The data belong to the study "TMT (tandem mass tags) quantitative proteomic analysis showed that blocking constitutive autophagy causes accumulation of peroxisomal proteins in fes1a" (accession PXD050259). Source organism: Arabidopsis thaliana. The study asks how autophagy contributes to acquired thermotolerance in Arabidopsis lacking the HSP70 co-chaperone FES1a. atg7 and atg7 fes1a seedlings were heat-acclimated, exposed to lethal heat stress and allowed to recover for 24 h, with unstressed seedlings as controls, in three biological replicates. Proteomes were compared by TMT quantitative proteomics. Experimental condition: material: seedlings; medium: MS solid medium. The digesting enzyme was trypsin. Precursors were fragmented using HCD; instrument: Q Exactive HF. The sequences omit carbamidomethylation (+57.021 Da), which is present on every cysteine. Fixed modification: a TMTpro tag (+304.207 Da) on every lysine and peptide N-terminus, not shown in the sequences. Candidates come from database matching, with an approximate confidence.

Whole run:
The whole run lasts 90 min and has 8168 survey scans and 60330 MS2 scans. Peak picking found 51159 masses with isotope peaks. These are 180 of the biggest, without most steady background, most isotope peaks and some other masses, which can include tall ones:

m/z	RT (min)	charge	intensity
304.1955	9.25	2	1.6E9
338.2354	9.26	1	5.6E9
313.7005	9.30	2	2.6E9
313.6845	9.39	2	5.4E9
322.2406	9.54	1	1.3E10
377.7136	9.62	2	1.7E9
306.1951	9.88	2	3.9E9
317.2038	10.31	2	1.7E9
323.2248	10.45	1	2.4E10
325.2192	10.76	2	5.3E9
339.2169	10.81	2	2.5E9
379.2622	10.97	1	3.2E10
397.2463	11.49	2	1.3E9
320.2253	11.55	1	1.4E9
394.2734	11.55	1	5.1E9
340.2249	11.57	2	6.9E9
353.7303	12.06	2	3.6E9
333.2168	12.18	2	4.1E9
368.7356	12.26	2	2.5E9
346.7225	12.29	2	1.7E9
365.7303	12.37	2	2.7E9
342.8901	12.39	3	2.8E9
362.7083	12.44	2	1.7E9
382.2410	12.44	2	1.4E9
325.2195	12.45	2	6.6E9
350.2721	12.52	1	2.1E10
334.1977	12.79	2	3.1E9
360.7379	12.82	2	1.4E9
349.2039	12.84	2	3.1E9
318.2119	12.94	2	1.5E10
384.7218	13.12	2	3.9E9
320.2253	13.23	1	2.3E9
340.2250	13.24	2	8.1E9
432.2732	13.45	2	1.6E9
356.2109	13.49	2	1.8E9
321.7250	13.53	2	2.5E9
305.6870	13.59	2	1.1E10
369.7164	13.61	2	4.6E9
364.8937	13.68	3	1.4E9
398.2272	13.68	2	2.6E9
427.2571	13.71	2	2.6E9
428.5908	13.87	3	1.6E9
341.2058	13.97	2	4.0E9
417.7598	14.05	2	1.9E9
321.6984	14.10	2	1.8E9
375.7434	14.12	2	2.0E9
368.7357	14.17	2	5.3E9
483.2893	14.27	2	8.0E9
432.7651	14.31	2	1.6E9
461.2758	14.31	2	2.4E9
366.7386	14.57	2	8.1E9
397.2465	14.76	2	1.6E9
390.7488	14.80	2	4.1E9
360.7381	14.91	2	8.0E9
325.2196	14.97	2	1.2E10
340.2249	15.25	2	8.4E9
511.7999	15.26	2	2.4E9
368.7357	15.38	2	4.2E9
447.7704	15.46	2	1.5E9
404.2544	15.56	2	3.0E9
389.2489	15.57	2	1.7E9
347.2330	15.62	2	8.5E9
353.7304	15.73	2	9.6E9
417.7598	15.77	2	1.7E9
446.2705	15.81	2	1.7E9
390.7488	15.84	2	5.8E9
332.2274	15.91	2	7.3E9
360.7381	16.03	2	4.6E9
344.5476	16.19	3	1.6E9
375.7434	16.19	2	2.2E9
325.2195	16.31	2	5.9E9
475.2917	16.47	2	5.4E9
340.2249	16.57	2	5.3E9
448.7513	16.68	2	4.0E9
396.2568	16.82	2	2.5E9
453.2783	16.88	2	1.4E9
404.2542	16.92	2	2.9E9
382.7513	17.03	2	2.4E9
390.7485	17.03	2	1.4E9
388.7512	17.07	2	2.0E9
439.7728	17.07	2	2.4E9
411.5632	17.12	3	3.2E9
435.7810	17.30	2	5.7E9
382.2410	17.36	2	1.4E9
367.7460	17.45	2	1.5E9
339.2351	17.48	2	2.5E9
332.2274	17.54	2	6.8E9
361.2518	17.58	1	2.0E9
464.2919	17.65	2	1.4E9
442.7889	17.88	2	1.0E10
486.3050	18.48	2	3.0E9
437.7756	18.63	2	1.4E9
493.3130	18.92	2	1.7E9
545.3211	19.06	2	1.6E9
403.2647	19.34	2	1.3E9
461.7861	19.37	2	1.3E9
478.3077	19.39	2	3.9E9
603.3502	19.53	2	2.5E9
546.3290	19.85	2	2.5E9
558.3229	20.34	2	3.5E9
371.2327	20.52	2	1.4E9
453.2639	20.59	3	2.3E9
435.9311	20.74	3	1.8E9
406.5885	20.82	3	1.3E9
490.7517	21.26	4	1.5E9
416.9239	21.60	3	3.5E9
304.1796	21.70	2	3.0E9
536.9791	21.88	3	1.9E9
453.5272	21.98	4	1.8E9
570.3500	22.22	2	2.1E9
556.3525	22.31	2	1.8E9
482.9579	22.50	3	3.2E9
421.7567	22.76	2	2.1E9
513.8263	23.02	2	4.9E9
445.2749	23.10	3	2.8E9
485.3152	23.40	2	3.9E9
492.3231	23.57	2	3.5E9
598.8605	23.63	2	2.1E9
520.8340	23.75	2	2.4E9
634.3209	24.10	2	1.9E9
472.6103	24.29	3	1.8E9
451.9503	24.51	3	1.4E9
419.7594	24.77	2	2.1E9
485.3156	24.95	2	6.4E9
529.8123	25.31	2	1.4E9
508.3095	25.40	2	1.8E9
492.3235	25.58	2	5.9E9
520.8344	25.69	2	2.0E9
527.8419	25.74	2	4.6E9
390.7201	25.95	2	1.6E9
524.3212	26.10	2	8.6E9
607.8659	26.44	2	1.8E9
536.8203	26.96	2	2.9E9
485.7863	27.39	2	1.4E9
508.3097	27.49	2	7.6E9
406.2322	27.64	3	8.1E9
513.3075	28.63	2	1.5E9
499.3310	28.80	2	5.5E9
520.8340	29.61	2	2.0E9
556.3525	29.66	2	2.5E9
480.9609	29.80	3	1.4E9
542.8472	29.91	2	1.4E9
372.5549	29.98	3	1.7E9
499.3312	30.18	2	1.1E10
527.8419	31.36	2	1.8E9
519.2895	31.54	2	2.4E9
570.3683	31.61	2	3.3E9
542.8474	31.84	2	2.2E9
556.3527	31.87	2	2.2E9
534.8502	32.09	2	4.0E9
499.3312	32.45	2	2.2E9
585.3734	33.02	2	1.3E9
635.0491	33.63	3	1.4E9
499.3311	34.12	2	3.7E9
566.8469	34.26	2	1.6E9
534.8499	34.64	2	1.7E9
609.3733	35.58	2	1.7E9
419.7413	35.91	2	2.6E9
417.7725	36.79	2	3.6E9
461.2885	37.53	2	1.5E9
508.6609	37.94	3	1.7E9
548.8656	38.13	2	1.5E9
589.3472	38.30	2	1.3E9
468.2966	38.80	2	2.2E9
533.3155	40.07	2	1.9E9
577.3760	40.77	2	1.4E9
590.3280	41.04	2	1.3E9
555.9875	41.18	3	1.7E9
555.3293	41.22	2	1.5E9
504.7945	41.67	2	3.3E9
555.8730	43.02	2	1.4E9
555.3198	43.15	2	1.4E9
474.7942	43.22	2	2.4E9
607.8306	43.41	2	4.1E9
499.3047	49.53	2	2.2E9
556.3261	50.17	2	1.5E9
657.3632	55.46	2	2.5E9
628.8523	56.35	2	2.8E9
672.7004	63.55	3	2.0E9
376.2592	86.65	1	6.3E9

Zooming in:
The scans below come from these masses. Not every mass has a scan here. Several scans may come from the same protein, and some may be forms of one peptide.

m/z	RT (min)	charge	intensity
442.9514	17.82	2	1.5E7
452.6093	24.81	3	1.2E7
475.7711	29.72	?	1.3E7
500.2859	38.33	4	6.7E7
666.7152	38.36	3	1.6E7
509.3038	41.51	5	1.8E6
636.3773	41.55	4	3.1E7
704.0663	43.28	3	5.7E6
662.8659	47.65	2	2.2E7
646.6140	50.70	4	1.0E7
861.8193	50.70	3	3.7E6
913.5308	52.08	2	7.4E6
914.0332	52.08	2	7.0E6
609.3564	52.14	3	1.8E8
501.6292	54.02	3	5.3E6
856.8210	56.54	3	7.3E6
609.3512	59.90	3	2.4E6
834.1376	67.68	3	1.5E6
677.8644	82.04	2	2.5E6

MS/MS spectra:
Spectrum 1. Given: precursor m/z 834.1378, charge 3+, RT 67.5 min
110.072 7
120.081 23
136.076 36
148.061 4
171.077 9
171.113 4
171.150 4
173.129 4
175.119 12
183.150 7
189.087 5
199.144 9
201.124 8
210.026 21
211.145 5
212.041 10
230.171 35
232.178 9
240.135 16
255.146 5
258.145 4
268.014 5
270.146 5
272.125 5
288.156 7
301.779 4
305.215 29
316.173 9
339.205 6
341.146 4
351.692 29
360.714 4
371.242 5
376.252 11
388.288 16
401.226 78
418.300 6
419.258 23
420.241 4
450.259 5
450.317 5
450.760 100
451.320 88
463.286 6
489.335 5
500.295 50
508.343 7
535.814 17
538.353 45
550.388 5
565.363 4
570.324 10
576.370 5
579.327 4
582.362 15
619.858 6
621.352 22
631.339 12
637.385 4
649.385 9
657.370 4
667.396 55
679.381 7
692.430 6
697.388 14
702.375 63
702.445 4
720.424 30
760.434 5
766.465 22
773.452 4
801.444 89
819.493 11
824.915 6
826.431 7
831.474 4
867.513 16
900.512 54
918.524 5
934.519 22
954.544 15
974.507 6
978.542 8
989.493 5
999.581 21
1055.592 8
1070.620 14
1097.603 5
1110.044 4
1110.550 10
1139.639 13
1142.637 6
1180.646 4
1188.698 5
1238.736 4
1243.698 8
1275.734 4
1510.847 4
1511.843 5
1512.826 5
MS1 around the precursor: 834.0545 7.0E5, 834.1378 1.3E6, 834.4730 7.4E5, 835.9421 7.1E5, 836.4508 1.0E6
Best candidate: NPDAVVVASVTSTSTVESK at M+1, 99%
Peak assignments: 451.320 is y1, 538.353 is y2, 667.396 is y3, 766.465 is y4, 867.513 is y5, 954.544 is y6, 1055.592 is y7, 419.258 is b1, 631.339 is b3, 702.375 is b4, 801.444 is b5, 900.512 is b6, 999.581 is b7, 1070.620 is b8, 649.385 is y3-H2O, 1139.639 is b9-H2O, 773.452 is a5, 240.135 is internal-VAS-H2O, 258.145 is internal-VAS, 270.146 is internal-SVT-H2O, 288.156 is internal-SVT, 305.215 is intact tag

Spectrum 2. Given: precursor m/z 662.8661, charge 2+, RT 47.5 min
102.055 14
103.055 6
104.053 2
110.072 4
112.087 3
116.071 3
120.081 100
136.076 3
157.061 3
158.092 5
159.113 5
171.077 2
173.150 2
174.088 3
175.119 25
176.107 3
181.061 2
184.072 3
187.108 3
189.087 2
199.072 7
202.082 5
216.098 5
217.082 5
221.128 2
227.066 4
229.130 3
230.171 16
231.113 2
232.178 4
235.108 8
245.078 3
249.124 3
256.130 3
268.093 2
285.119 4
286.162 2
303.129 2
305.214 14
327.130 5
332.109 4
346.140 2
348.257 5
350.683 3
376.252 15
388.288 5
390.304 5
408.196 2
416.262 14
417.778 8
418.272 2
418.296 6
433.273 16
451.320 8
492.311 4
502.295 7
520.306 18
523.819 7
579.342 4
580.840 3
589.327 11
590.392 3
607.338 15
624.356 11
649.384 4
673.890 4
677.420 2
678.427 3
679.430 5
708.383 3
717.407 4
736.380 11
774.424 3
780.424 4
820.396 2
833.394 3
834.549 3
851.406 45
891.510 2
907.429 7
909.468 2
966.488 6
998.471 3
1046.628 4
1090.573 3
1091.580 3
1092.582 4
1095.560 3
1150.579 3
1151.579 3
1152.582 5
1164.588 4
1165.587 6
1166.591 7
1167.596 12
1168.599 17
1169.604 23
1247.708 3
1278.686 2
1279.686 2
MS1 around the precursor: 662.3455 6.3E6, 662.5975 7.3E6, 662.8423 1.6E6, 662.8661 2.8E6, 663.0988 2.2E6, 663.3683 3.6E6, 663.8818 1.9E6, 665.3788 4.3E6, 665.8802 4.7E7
Best candidate: ISSGMEGIAR, 90%
Peak assignments: 175.119 is y1, 416.262 is y4, 820.396 is y8, 907.429 is y9, 418.296 is b1, 649.384 is b4, 780.424 is b5, 909.468 is b6, 966.488 is b7, 158.092 is y1-NH3, 229.130 is y2-NH3, 390.304 is a1, 102.055 is immonium E, 104.053 is immonium M, 112.087 is immonium R-NH3, 305.214 is intact tag
Likely interfering peptide: AGSSEDFTNSVSNPDNIKR, 4+, precursor 662.35. Ions: 433.273 is b2, 520.306 is b3, 607.338 is b4, 736.380 is b5, 834.549 is y4, 851.406 is b6, 998.471 is b7, 1046.628 is y6, 1247.708 is y8

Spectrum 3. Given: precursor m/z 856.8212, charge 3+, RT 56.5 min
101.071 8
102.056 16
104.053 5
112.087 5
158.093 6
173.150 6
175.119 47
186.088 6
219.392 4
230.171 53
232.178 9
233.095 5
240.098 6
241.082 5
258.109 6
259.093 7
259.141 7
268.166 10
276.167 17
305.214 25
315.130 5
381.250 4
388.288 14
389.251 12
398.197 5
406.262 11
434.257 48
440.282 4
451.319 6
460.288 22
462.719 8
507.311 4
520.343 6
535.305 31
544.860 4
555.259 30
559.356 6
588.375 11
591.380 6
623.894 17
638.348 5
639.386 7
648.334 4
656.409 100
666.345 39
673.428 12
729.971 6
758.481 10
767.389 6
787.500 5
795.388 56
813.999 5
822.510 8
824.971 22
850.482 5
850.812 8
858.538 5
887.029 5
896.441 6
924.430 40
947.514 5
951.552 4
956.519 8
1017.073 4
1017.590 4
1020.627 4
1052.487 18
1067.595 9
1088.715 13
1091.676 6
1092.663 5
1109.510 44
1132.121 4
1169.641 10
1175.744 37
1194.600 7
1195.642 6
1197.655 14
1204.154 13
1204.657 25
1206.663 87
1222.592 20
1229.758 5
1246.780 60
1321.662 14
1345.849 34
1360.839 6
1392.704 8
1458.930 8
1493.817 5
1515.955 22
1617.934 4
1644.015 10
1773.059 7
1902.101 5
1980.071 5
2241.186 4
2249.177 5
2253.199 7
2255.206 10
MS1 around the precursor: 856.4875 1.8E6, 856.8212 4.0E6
Best candidate: ETMEEQGLVASKPVAITR at M+1, 99%
Peak assignments: 175.119 is y1, 276.167 is y2, 389.251 is y3, 460.288 is y4, 559.356 is y5, 656.409 is y6, 1088.715 is y7, 544.860 is y7^2, 1175.744 is y8, 588.375 is y8^2, 1246.780 is y9, 623.894 is y9^2, 1345.849 is y10, 673.428 is y10^2, 1458.930 is y11, 729.971 is y11^2, 1515.955 is y12, 758.481 is y12^2, 1644.015 is y13, 822.510 is y13^2, 1773.059 is y14, 887.029 is y14^2, 1902.101 is y15, 951.552 is y15^2, 1017.073 is y16^2, 1067.595 is y17^2, 434.257 is b1, 535.305 is b2, 666.345 is b3, 795.388 is b4, 924.430 is b5, 1052.487 is b6, 1109.510 is b7, 1222.592 is b8, 1321.662 is b9, 1392.704 is b10, 956.519 is b12^2, 158.093 is y1-NH3, 259.141 is y2-NH3, 639.386 is y6-NH3, 1229.758 is y9-NH3, 813.999 is y13-NH3^2, 648.334 is b3-H2O, 947.514 is b12-H2O^2, 406.262 is a1, 507.311 is a2, 638.348 is a3, 767.389 is a4, 896.441 is a5, 1194.600 is a8, 850.482 is precursor-H2O^3, 850.812 is precursor-NH3^3, 186.088 is internal-QG, 233.095 is internal-TM, 240.098 is internal-EQ-H2O, 241.082 is internal-EE-H2O, 258.109 is internal-EQ, 259.093 is internal-EE, 268.166 is internal-PVA, 315.130 is internal-EQG, 381.250 is internal-PVAI, 520.343 is internal-SK, 591.380 is internal-ASK, 101.071 is immonium Q, 102.056 is immonium E, 104.053 is immonium M, 112.087 is immonium R-NH3, 305.214 is intact tag

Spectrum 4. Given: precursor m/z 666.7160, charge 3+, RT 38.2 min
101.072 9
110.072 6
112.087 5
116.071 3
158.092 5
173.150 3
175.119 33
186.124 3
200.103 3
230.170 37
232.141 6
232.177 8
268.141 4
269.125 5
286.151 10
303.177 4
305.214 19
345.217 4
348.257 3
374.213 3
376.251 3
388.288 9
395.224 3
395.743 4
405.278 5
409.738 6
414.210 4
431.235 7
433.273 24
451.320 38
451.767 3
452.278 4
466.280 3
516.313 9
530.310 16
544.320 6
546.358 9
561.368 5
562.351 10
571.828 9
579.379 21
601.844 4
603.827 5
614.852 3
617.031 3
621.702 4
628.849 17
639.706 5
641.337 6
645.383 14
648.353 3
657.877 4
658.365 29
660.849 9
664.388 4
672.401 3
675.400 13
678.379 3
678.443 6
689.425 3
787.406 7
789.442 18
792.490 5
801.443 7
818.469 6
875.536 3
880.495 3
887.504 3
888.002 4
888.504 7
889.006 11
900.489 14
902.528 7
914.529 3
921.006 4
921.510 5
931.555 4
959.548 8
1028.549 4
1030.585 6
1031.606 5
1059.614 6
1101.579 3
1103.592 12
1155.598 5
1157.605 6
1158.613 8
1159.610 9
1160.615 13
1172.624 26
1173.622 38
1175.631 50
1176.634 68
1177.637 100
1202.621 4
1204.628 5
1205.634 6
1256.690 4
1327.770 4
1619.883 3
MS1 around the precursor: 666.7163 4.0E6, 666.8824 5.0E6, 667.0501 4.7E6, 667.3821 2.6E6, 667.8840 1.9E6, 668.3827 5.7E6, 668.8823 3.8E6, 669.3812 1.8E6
Best candidate: RVEELQM(ox)NVQK, 99%
Peak assignments: 451.320 is y1, 579.379 is y2, 678.443 is y3, 792.490 is y4, 689.425 is b3, 345.217 is b3^2, 818.469 is b4, 409.738 is b4^2, 931.555 is b5, 466.280 is b5^2, 1059.614 is b6, 530.310 is b6^2, 603.827 is b7^2, 660.849 is b8^2, 561.368 is y2-H2O, 562.351 is y2-NH3, 672.401 is b3-NH3, 801.443 is b4-NH3, 914.529 is b5-NH3, 1256.690 is b8-CH4SO, 645.383 is precursor-CH4SO^3, 101.072 is immonium Q, 112.087 is immonium R-NH3, 305.214 is intact tag
Likely interfering peptide: QLENLGAQR, 2+, precursor 666.88. Ions: 175.119 is y1, 303.177 is y2, 374.213 is y3, 431.235 is y4, 544.320 is y5, 546.358 is b2, 658.365 is y6, 675.400 is b3, 787.406 is y7, 789.442 is b4, 900.489 is y8, 902.528 is b5, 959.548 is b6, 1030.585 is b7

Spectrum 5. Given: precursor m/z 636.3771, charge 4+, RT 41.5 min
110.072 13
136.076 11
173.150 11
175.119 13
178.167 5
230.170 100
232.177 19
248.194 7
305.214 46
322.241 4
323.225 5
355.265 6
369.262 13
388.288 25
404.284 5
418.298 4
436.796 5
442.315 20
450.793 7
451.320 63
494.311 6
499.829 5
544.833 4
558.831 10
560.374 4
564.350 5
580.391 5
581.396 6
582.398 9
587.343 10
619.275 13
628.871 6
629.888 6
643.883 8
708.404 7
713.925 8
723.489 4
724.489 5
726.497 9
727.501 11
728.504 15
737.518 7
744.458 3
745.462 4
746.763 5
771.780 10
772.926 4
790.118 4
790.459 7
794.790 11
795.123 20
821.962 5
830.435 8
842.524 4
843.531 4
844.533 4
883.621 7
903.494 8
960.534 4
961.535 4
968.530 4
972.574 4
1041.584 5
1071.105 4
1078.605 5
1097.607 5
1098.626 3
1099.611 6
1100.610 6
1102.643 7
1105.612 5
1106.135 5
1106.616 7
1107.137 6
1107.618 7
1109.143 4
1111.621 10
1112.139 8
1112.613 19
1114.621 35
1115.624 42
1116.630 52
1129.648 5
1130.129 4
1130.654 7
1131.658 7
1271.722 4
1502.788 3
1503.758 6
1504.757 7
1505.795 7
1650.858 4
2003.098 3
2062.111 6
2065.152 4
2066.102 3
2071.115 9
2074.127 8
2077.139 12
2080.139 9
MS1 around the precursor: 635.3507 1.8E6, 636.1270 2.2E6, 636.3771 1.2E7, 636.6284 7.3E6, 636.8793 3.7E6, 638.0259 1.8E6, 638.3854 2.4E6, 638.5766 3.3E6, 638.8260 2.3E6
Best candidate: KYSEGLEEDKK, 99%
Peak assignments: 451.320 is y1, 883.621 is y2, 442.315 is y2^2, 499.829 is y3^2, 564.350 is y4^2, 628.871 is y5^2, 713.925 is y7^2, 821.962 is y9^2, 903.494 is y10^2, 737.518 is b1, 369.262 is b1^2, 450.793 is b2^2, 494.311 is b3^2, 558.831 is b4^2, 587.343 is b5^2, 643.883 is b6^2, 708.404 is b7^2, 772.926 is b8^2, 830.435 is b9^2, 136.076 is immonium Y, 305.214 is intact tag

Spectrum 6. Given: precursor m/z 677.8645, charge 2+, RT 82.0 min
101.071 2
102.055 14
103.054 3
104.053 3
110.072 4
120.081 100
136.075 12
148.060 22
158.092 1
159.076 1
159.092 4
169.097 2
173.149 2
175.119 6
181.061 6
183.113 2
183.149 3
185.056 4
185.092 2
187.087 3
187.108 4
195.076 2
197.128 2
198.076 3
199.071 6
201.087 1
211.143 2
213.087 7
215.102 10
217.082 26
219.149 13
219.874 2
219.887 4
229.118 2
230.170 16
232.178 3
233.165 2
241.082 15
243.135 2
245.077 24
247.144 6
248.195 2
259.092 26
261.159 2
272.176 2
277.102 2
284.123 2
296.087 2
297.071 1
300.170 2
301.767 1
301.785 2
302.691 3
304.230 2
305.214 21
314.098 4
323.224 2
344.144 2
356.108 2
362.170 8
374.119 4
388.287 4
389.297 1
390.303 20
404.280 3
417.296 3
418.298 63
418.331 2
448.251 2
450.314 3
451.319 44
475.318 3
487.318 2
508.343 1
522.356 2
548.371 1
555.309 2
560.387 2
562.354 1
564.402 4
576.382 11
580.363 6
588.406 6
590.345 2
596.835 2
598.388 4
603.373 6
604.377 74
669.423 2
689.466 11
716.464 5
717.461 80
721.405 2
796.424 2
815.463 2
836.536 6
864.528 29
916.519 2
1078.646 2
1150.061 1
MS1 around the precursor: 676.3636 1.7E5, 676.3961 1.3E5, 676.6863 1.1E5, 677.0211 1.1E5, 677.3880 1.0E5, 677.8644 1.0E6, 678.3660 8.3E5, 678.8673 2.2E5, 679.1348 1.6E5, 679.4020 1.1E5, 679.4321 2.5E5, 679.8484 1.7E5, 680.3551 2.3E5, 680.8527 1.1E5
Best candidate: IWIFVDEE, 95%
Peak assignments: 148.060 is y1, 277.102 is y2, 418.298 is b1, 604.377 is b2, 717.461 is b3, 864.528 is b4, 259.092 is y2-H2O, 374.119 is y3-H2O, 390.303 is a1, 576.382 is a2, 689.466 is a3, 836.536 is a4, 187.108 is internal-VD-CO, 215.102 is internal-VD, 217.082 is internal-DE-CO, 219.149 is internal-FV-CO, 233.165 is internal-IF-CO, 245.077 is internal-DE, 247.144 is internal-FV, 261.159 is internal-IF, 272.176 is internal-WI-CO, 300.170 is internal-WI, 344.144 is internal-VDE, 362.170 is internal-FVD, 102.055 is immonium E, 120.081 is immonium F, 159.092 is immonium W, 305.214 is intact tag

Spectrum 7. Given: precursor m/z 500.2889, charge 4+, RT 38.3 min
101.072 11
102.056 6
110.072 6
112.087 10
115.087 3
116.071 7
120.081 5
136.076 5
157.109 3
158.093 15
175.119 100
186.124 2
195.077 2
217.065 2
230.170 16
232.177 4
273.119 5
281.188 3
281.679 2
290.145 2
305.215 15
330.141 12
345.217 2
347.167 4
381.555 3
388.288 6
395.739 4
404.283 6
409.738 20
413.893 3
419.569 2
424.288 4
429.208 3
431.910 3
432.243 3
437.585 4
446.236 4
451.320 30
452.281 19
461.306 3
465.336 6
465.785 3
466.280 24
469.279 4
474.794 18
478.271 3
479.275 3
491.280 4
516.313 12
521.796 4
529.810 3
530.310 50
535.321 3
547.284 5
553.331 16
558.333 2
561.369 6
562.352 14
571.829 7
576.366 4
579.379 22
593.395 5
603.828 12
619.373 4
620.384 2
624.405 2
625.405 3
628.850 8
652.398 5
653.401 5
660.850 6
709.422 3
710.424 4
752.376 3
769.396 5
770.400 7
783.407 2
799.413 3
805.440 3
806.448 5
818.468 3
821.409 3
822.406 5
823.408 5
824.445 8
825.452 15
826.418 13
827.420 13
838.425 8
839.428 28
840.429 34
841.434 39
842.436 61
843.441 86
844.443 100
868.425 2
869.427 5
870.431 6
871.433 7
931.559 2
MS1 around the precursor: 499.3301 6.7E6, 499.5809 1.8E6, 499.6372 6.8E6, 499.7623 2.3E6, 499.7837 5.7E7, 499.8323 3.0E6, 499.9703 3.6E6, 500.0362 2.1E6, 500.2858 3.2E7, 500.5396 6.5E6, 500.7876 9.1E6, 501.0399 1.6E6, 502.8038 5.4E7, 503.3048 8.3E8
The same neutral mass as scan 4, in a different charge state and at about the same time. The peaks in common include scan 4's b4^2, b5, b5^2, b6^2, b7^2, b8^2, y1 and y2.
Best candidate: RVEELQM(ox)NVQK, 98%
Peak assignments: 451.320 is y1, 579.379 is y2, 345.217 is b3^2, 818.468 is b4, 409.738 is b4^2, 931.559 is b5, 466.280 is b5^2, 530.310 is b6^2, 603.828 is b7^2, 660.850 is b8^2, 561.369 is y2-H2O, 562.352 is y2-NH3, 281.679 is y2-NH3^2, 521.796 is b6-NH3^2, 101.072 is immonium Q, 102.056 is immonium E, 112.087 is immonium R-NH3, 305.215 is intact tag

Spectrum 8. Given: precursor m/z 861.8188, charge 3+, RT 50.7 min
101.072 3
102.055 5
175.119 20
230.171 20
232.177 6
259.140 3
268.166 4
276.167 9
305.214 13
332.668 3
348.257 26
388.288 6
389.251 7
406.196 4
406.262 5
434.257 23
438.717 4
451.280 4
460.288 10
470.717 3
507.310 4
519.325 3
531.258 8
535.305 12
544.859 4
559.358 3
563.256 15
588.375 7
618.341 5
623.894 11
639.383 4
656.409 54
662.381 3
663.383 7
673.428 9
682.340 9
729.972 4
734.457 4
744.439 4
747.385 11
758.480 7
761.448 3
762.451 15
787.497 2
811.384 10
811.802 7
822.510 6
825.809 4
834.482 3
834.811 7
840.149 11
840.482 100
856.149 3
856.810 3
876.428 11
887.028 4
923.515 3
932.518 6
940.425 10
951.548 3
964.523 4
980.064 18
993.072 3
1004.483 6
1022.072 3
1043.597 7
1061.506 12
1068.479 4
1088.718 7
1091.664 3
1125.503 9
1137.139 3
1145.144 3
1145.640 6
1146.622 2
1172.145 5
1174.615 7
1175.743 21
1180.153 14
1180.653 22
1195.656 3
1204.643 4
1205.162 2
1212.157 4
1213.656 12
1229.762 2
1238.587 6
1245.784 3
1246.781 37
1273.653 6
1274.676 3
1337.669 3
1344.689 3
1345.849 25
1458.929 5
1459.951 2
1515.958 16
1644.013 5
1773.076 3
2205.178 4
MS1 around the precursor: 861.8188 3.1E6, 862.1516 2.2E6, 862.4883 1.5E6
Best candidate: ETM(ox)EEQGLVASKPVAITR, 99%
Peak assignments: 175.119 is y1, 276.167 is y2, 389.251 is y3, 460.288 is y4, 559.358 is y5, 656.409 is y6, 1088.718 is y7, 544.859 is y7^2, 1175.743 is y8, 588.375 is y8^2, 1246.781 is y9, 623.894 is y9^2, 1345.849 is y10, 673.428 is y10^2, 1458.929 is y11, 729.972 is y11^2, 1515.958 is y12, 758.480 is y12^2, 1644.013 is y13, 822.510 is y13^2, 887.028 is y14^2, 951.548 is y15^2, 434.257 is b1, 535.305 is b2, 682.340 is b3, 811.384 is b4, 940.425 is b5, 1068.479 is b6, 1125.503 is b7, 1238.587 is b8, 1337.669 is b9, 964.523 is b12^2, 1205.162 is b17^2, 259.140 is y2-NH3, 639.383 is y6-NH3, 1229.762 is y9-NH3, 618.341 is b3-CH4SO, 747.385 is b4-CH4SO, 876.428 is b5-CH4SO, 1004.483 is b6-CH4SO, 1061.506 is b7-CH4SO, 1273.653 is b9-CH4SO, 1344.689 is b10-CH4SO, 1145.640 is b16-H2O^2, 406.262 is a1, 507.310 is a2, 840.482 is precursor-CH4SO^3, 268.166 is internal-PVA, 101.072 is immonium Q, 102.055 is immonium E, 305.214 is intact tag

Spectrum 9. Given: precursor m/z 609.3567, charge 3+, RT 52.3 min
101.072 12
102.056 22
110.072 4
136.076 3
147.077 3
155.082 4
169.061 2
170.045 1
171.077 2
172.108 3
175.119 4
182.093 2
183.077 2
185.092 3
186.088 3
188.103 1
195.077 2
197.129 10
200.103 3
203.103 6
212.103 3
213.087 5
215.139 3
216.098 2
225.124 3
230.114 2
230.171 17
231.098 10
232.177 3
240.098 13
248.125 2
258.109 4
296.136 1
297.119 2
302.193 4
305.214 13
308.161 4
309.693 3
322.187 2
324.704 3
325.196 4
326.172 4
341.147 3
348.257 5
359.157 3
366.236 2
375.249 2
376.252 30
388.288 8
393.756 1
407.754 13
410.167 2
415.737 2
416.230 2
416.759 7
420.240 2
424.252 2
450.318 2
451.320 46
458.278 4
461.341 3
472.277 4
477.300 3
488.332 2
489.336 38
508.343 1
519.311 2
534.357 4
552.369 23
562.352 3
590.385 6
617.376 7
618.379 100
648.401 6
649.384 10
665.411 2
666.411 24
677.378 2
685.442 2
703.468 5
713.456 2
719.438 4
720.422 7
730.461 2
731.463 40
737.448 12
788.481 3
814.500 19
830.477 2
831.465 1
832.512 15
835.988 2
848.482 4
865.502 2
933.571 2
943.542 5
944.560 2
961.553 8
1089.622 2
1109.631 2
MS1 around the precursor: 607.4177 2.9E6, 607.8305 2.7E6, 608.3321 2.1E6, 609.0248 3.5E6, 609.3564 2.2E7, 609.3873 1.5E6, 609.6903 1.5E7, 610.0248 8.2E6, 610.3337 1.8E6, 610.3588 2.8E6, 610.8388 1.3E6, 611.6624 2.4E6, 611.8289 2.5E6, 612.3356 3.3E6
Best candidate: AIELTEQANTK, 99%
Peak assignments: 451.320 is y1, 552.369 is y2, 666.411 is y3, 737.448 is y4, 865.502 is y5, 376.252 is b1, 489.336 is b2, 618.379 is b3, 731.463 is b4, 832.512 is b5, 961.553 is b6, 534.357 is y2-H2O, 648.401 is y3-H2O, 649.384 is y3-NH3, 324.704 is y3-H2O^2, 325.196 is y3-NH3^2, 719.438 is y4-H2O, 720.422 is y4-NH3, 848.482 is y5-NH3, 424.252 is y5-H2O^2, 713.456 is b4-H2O, 814.500 is b5-H2O, 943.542 is b6-H2O, 348.257 is a1, 461.341 is a2, 590.385 is a3, 703.468 is a4, 172.108 is internal-QA-CO, 186.088 is internal-AN, 188.103 is internal-NT-CO, 197.129 is internal-LT-H2O, 200.103 is internal-QA, 203.103 is internal-TE-CO, 213.087 is internal-TE-H2O, 215.139 is internal-LT, 216.098 is internal-NT, 230.114 is internal-EQ-CO, 231.098 is internal-TE, 240.098 is internal-EQ-H2O, 258.109 is internal-EQ, 341.147 is internal-TEQ-H2O, 359.157 is internal-TEQ, 101.072 is immonium Q, 102.056 is immonium E, 305.214 is intact tag

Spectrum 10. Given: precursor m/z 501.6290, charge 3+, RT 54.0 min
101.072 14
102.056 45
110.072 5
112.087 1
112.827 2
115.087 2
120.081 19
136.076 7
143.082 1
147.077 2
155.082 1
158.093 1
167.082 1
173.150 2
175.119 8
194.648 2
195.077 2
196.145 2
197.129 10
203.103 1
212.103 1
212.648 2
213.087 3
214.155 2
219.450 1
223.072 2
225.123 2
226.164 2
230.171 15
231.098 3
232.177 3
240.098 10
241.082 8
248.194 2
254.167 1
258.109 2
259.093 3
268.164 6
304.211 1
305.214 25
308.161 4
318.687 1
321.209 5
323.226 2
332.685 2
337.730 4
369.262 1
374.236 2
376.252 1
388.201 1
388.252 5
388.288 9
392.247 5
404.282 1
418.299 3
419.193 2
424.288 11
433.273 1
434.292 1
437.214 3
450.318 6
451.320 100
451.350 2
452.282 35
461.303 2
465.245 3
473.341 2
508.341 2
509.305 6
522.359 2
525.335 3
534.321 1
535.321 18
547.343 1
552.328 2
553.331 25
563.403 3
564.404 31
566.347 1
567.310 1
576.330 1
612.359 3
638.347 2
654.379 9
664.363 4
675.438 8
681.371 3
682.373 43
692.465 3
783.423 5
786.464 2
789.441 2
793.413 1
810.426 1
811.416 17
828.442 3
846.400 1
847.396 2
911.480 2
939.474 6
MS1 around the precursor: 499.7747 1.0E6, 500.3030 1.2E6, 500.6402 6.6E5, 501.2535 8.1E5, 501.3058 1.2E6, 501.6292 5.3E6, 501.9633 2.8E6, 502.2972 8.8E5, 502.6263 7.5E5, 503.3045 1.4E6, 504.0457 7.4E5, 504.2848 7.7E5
Best candidate: FTEEQLK, 95%
Peak assignments: 451.320 is y1, 226.164 is y1^2, 564.404 is y2, 692.465 is y3, 452.282 is b1, 553.331 is b2, 682.373 is b3, 811.416 is b4, 939.474 is b5, 434.292 is y1-NH3, 675.438 is y3-NH3, 535.321 is b2-H2O, 664.363 is b3-H2O, 793.413 is b4-H2O, 424.288 is a1, 525.335 is a2, 654.379 is a3, 783.423 is a4, 911.480 is a5, 203.103 is internal-TE-CO, 213.087 is internal-TE-H2O, 231.098 is internal-TE, 240.098 is internal-EQ-H2O, 241.082 is internal-EE-H2O, 258.109 is internal-EQ, 259.093 is internal-EE, 101.072 is immonium Q, 102.056 is immonium E, 120.081 is immonium F, 305.214 is intact tag

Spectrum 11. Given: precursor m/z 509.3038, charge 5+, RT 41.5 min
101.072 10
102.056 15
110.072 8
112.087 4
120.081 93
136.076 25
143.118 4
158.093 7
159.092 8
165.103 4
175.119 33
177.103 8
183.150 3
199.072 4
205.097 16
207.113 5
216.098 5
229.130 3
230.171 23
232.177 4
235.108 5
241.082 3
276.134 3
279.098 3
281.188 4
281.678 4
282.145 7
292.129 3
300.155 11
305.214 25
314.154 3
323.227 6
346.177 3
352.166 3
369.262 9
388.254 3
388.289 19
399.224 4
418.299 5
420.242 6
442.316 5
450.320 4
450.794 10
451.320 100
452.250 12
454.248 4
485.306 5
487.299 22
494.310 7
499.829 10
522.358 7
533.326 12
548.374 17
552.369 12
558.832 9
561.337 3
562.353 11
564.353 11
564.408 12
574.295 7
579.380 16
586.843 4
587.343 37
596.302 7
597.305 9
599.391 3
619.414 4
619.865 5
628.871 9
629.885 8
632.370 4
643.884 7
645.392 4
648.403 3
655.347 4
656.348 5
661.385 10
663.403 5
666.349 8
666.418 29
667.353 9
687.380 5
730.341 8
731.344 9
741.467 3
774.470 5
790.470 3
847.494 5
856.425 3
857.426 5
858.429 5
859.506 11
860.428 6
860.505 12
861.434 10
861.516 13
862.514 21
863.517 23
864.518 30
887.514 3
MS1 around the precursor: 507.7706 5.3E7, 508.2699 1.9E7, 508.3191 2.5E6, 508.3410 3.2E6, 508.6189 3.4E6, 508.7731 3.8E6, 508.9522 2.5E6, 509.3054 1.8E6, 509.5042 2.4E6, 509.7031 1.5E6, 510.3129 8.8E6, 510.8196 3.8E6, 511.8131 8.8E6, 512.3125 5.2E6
Same neutral mass as scan 5, at another charge and at about the same time. The peaks in common include scan 5's b4^2, b5^2, b6^2, y1, y2^2, y3^2, y4^2 and y5^2.
Best candidate: KYSEGLEEDKK, 99%
Peak assignments: 451.320 is y1, 442.316 is y2^2, 499.829 is y3^2, 564.353 is y4^2, 628.871 is y5^2, 369.262 is b1^2, 450.794 is b2^2, 494.310 is b3^2, 558.832 is b4^2, 587.343 is b5^2, 643.884 is b6^2, 619.865 is y5-H2O^2, 485.306 is b3-H2O^2, 282.145 is internal-EGL-H2O, 300.155 is internal-EGL, 102.056 is immonium E, 136.076 is immonium Y, 305.214 is intact tag

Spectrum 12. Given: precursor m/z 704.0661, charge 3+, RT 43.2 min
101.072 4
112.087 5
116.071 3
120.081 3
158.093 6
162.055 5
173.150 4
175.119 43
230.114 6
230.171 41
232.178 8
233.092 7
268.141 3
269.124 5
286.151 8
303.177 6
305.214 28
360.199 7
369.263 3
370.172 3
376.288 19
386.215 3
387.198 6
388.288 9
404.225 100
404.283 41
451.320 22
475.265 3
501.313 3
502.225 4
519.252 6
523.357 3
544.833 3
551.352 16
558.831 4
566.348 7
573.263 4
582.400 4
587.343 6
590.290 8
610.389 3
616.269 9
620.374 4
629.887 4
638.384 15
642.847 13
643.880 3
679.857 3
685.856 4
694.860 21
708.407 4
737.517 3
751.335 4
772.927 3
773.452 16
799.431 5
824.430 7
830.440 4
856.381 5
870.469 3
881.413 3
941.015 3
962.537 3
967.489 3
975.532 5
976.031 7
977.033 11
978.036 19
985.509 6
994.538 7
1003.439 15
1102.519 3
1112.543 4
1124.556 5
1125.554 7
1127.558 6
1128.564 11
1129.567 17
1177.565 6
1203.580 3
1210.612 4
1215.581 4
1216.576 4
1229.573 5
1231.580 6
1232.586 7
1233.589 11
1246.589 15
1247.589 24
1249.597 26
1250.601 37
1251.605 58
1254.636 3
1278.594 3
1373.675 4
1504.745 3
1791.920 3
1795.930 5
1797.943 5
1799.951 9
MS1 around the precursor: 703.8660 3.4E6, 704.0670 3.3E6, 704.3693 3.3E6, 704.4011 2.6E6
Against scan 5, this peptide measures about 432.30 Da lighter. The peaks in common include scan 5's b1^2, b4^2, b5^2, b6^2, b7^2, b8^2, b9^2 and y1.
Best candidate: KYSEGLEEDK, 90%
Peak assignments: 451.320 is y1, 566.348 is y2, 824.430 is y4, 994.538 is y6, 1210.612 is y8, 1373.675 is y9, 737.517 is b1, 369.263 is b1^2, 558.831 is b4^2, 587.343 is b5^2, 643.880 is b6^2, 708.407 is b7^2, 772.927 is b8^2, 830.440 is b9^2, 305.214 is intact tag

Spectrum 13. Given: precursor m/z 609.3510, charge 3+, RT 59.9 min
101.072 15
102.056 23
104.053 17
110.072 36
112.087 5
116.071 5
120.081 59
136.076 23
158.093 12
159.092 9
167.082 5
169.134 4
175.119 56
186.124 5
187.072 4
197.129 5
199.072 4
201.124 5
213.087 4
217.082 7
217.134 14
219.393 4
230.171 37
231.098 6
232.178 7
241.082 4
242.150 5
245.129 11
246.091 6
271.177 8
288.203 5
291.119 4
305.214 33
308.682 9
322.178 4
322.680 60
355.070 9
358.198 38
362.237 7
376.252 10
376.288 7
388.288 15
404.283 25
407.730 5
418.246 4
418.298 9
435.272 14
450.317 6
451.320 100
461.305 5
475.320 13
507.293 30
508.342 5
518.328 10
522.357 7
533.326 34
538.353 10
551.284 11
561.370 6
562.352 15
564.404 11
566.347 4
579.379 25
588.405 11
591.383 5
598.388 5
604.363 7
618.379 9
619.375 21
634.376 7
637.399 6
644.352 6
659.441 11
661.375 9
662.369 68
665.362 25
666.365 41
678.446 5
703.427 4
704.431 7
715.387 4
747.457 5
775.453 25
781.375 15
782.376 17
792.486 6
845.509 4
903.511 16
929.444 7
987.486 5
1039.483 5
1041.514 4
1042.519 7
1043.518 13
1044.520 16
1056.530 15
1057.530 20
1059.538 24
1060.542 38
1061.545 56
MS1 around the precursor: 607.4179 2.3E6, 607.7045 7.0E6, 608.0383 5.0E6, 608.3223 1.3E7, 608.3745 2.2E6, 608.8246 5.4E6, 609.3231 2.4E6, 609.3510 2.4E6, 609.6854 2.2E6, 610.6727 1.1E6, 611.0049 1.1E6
Compared with scan 4, this peptide measures about 172.10 Da lighter. Recurring here: scan 4's y1, y2, y3 and y4.
Best candidate: VEELQMNVQK, 99%
Peak assignments: 451.320 is y1, 579.379 is y2, 678.446 is y3, 792.486 is y4, 404.283 is b1, 533.326 is b2, 662.369 is b3, 775.453 is b4, 903.511 is b5, 561.370 is y2-H2O, 562.352 is y2-NH3, 644.352 is b3-H2O, 376.288 is a1, 634.376 is a3, 747.457 is a4, 101.072 is immonium Q, 102.056 is immonium E, 104.053 is immonium M, 305.214 is intact tag

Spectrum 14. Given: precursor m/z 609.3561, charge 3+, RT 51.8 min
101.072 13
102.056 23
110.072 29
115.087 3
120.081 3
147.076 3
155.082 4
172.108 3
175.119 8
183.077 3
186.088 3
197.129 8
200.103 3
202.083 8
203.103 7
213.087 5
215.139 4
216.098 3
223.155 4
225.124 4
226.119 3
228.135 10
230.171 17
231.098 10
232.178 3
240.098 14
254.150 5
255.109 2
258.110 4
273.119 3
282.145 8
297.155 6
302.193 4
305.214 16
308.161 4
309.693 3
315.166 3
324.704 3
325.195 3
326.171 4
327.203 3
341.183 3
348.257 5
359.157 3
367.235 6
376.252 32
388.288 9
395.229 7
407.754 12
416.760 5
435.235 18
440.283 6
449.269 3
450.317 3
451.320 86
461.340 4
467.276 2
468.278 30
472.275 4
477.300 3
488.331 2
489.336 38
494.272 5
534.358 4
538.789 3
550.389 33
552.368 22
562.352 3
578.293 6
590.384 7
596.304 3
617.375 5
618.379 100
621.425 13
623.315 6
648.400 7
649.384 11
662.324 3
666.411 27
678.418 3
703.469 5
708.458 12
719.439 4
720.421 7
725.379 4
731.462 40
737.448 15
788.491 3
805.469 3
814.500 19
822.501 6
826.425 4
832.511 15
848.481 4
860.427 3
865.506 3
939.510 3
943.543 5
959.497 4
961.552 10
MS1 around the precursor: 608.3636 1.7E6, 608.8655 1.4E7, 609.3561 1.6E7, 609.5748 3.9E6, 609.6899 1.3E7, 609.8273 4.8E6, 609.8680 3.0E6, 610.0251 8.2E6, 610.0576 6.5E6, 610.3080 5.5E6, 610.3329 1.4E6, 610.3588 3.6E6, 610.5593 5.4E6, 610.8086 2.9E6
The same precursor as scan 9. Shared peaks include scan 9's b4, b5, b6, y1, y2, y3, y4 and y5.
Best candidate: AIELTEQANTK, 99%
Peak assignments: 451.320 is y1, 552.368 is y2, 666.411 is y3, 737.448 is y4, 865.506 is y5, 376.252 is b1, 489.336 is b2, 618.379 is b3, 731.462 is b4, 832.511 is b5, 961.552 is b6, 534.358 is y2-H2O, 648.400 is y3-H2O, 649.384 is y3-NH3, 324.704 is y3-H2O^2, 325.195 is y3-NH3^2, 719.439 is y4-H2O, 720.421 is y4-NH3, 848.481 is y5-NH3, 814.500 is b5-H2O, 943.543 is b6-H2O, 348.257 is a1, 461.340 is a2, 590.384 is a3, 703.469 is a4, 172.108 is internal-QA-CO, 186.088 is internal-AN, 197.129 is internal-LT-H2O, 200.103 is internal-QA, 203.103 is internal-TE-CO, 213.087 is internal-TE-H2O, 215.139 is internal-LT, 216.098 is internal-NT, 231.098 is internal-TE, 240.098 is internal-EQ-H2O, 258.110 is internal-EQ, 359.157 is internal-TEQ, 101.072 is immonium Q, 102.056 is immonium E, 305.214 is intact tag
Likely interfering peptide: GSFETIHIQDSTGHEFATR, 4+, precursor 610.06. Ions: 175.119 is y1, 449.269 is b2, 494.272 is y4, 623.315 is y5, 725.379 is b4, 826.425 is b5, 939.510 is b6

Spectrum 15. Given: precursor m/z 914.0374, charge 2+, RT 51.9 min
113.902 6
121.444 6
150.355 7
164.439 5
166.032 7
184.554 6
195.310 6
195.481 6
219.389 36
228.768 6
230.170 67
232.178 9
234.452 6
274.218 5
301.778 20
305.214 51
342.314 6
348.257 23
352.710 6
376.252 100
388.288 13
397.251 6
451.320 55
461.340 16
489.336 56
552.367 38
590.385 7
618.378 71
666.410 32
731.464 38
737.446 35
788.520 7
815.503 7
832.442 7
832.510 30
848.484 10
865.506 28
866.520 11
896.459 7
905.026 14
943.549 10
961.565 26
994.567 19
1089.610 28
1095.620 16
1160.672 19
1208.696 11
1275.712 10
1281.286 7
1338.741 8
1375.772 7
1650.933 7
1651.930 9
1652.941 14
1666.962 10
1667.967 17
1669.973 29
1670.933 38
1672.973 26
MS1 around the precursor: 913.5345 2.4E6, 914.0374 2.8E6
Best candidate: AIELTEQANTK at M+1, 99%
Peak assignments: 451.320 is y1, 552.367 is y2, 666.410 is y3, 737.446 is y4, 865.506 is y5, 376.252 is b1, 489.336 is b2, 618.378 is b3, 731.464 is b4, 832.510 is b5, 1089.610 is b7, 848.484 is y5-NH3, 943.549 is b6-H2O, 348.257 is a1, 461.340 is a2, 590.385 is a3, 305.214 is intact tag

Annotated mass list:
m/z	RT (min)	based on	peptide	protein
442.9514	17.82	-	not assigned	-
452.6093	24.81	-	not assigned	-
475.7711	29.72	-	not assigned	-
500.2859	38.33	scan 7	RVEELQM(ox)NVQK	rps3
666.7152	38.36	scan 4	RVEELQM(ox)NVQK	rps3
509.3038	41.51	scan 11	KYSEGLEEDKK	rps3
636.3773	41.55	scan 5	KYSEGLEEDKK	rps3
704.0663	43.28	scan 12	KYSEGLEEDK	rps3
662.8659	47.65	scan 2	ISSGMEGIAR	rps3
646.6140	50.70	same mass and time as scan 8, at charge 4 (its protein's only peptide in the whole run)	ETM(ox)EEQGLVASKPVAITR	At4g13200 (rests on one peptide)
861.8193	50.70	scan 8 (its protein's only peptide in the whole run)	ETM(ox)EEQGLVASKPVAITR	At4g13200 (rests on one peptide)
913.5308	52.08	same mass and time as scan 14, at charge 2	AIELTEQANTK	rps3
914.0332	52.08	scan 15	AIELTEQANTK at M+1	rps3
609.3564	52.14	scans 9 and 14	AIELTEQANTK	rps3
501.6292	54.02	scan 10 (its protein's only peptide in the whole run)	FTEEQLK	TATB (rests on one peptide)
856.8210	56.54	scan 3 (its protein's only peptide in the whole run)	ETMEEQGLVASKPVAITR at M+1	At4g13200 (rests on one peptide)
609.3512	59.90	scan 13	VEELQMNVQK	rps3
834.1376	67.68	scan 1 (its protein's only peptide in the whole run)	NPDAVVVASVTSTSTVESK at M+1	At4g13200 (rests on one peptide)
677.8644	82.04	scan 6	IWIFVDEE	rps3

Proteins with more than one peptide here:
- Scans 1, 3 and 8: 2 peptides of Uncharacterized protein At4g13200, chloroplastic (At4g13200, Q8LDV3). These scans cover residues 133-169 of its 185 residues.
- Scans 2, 4, 5, 6, 7, 9, 11, 12, 13, 14 and 15: 7 peptides of Small ribosomal subunit protein uS3c (rps3, P56798). These scans cover residues 28-38, 53-62, 91-101, 148-158 and 211-218 of its 218 residues.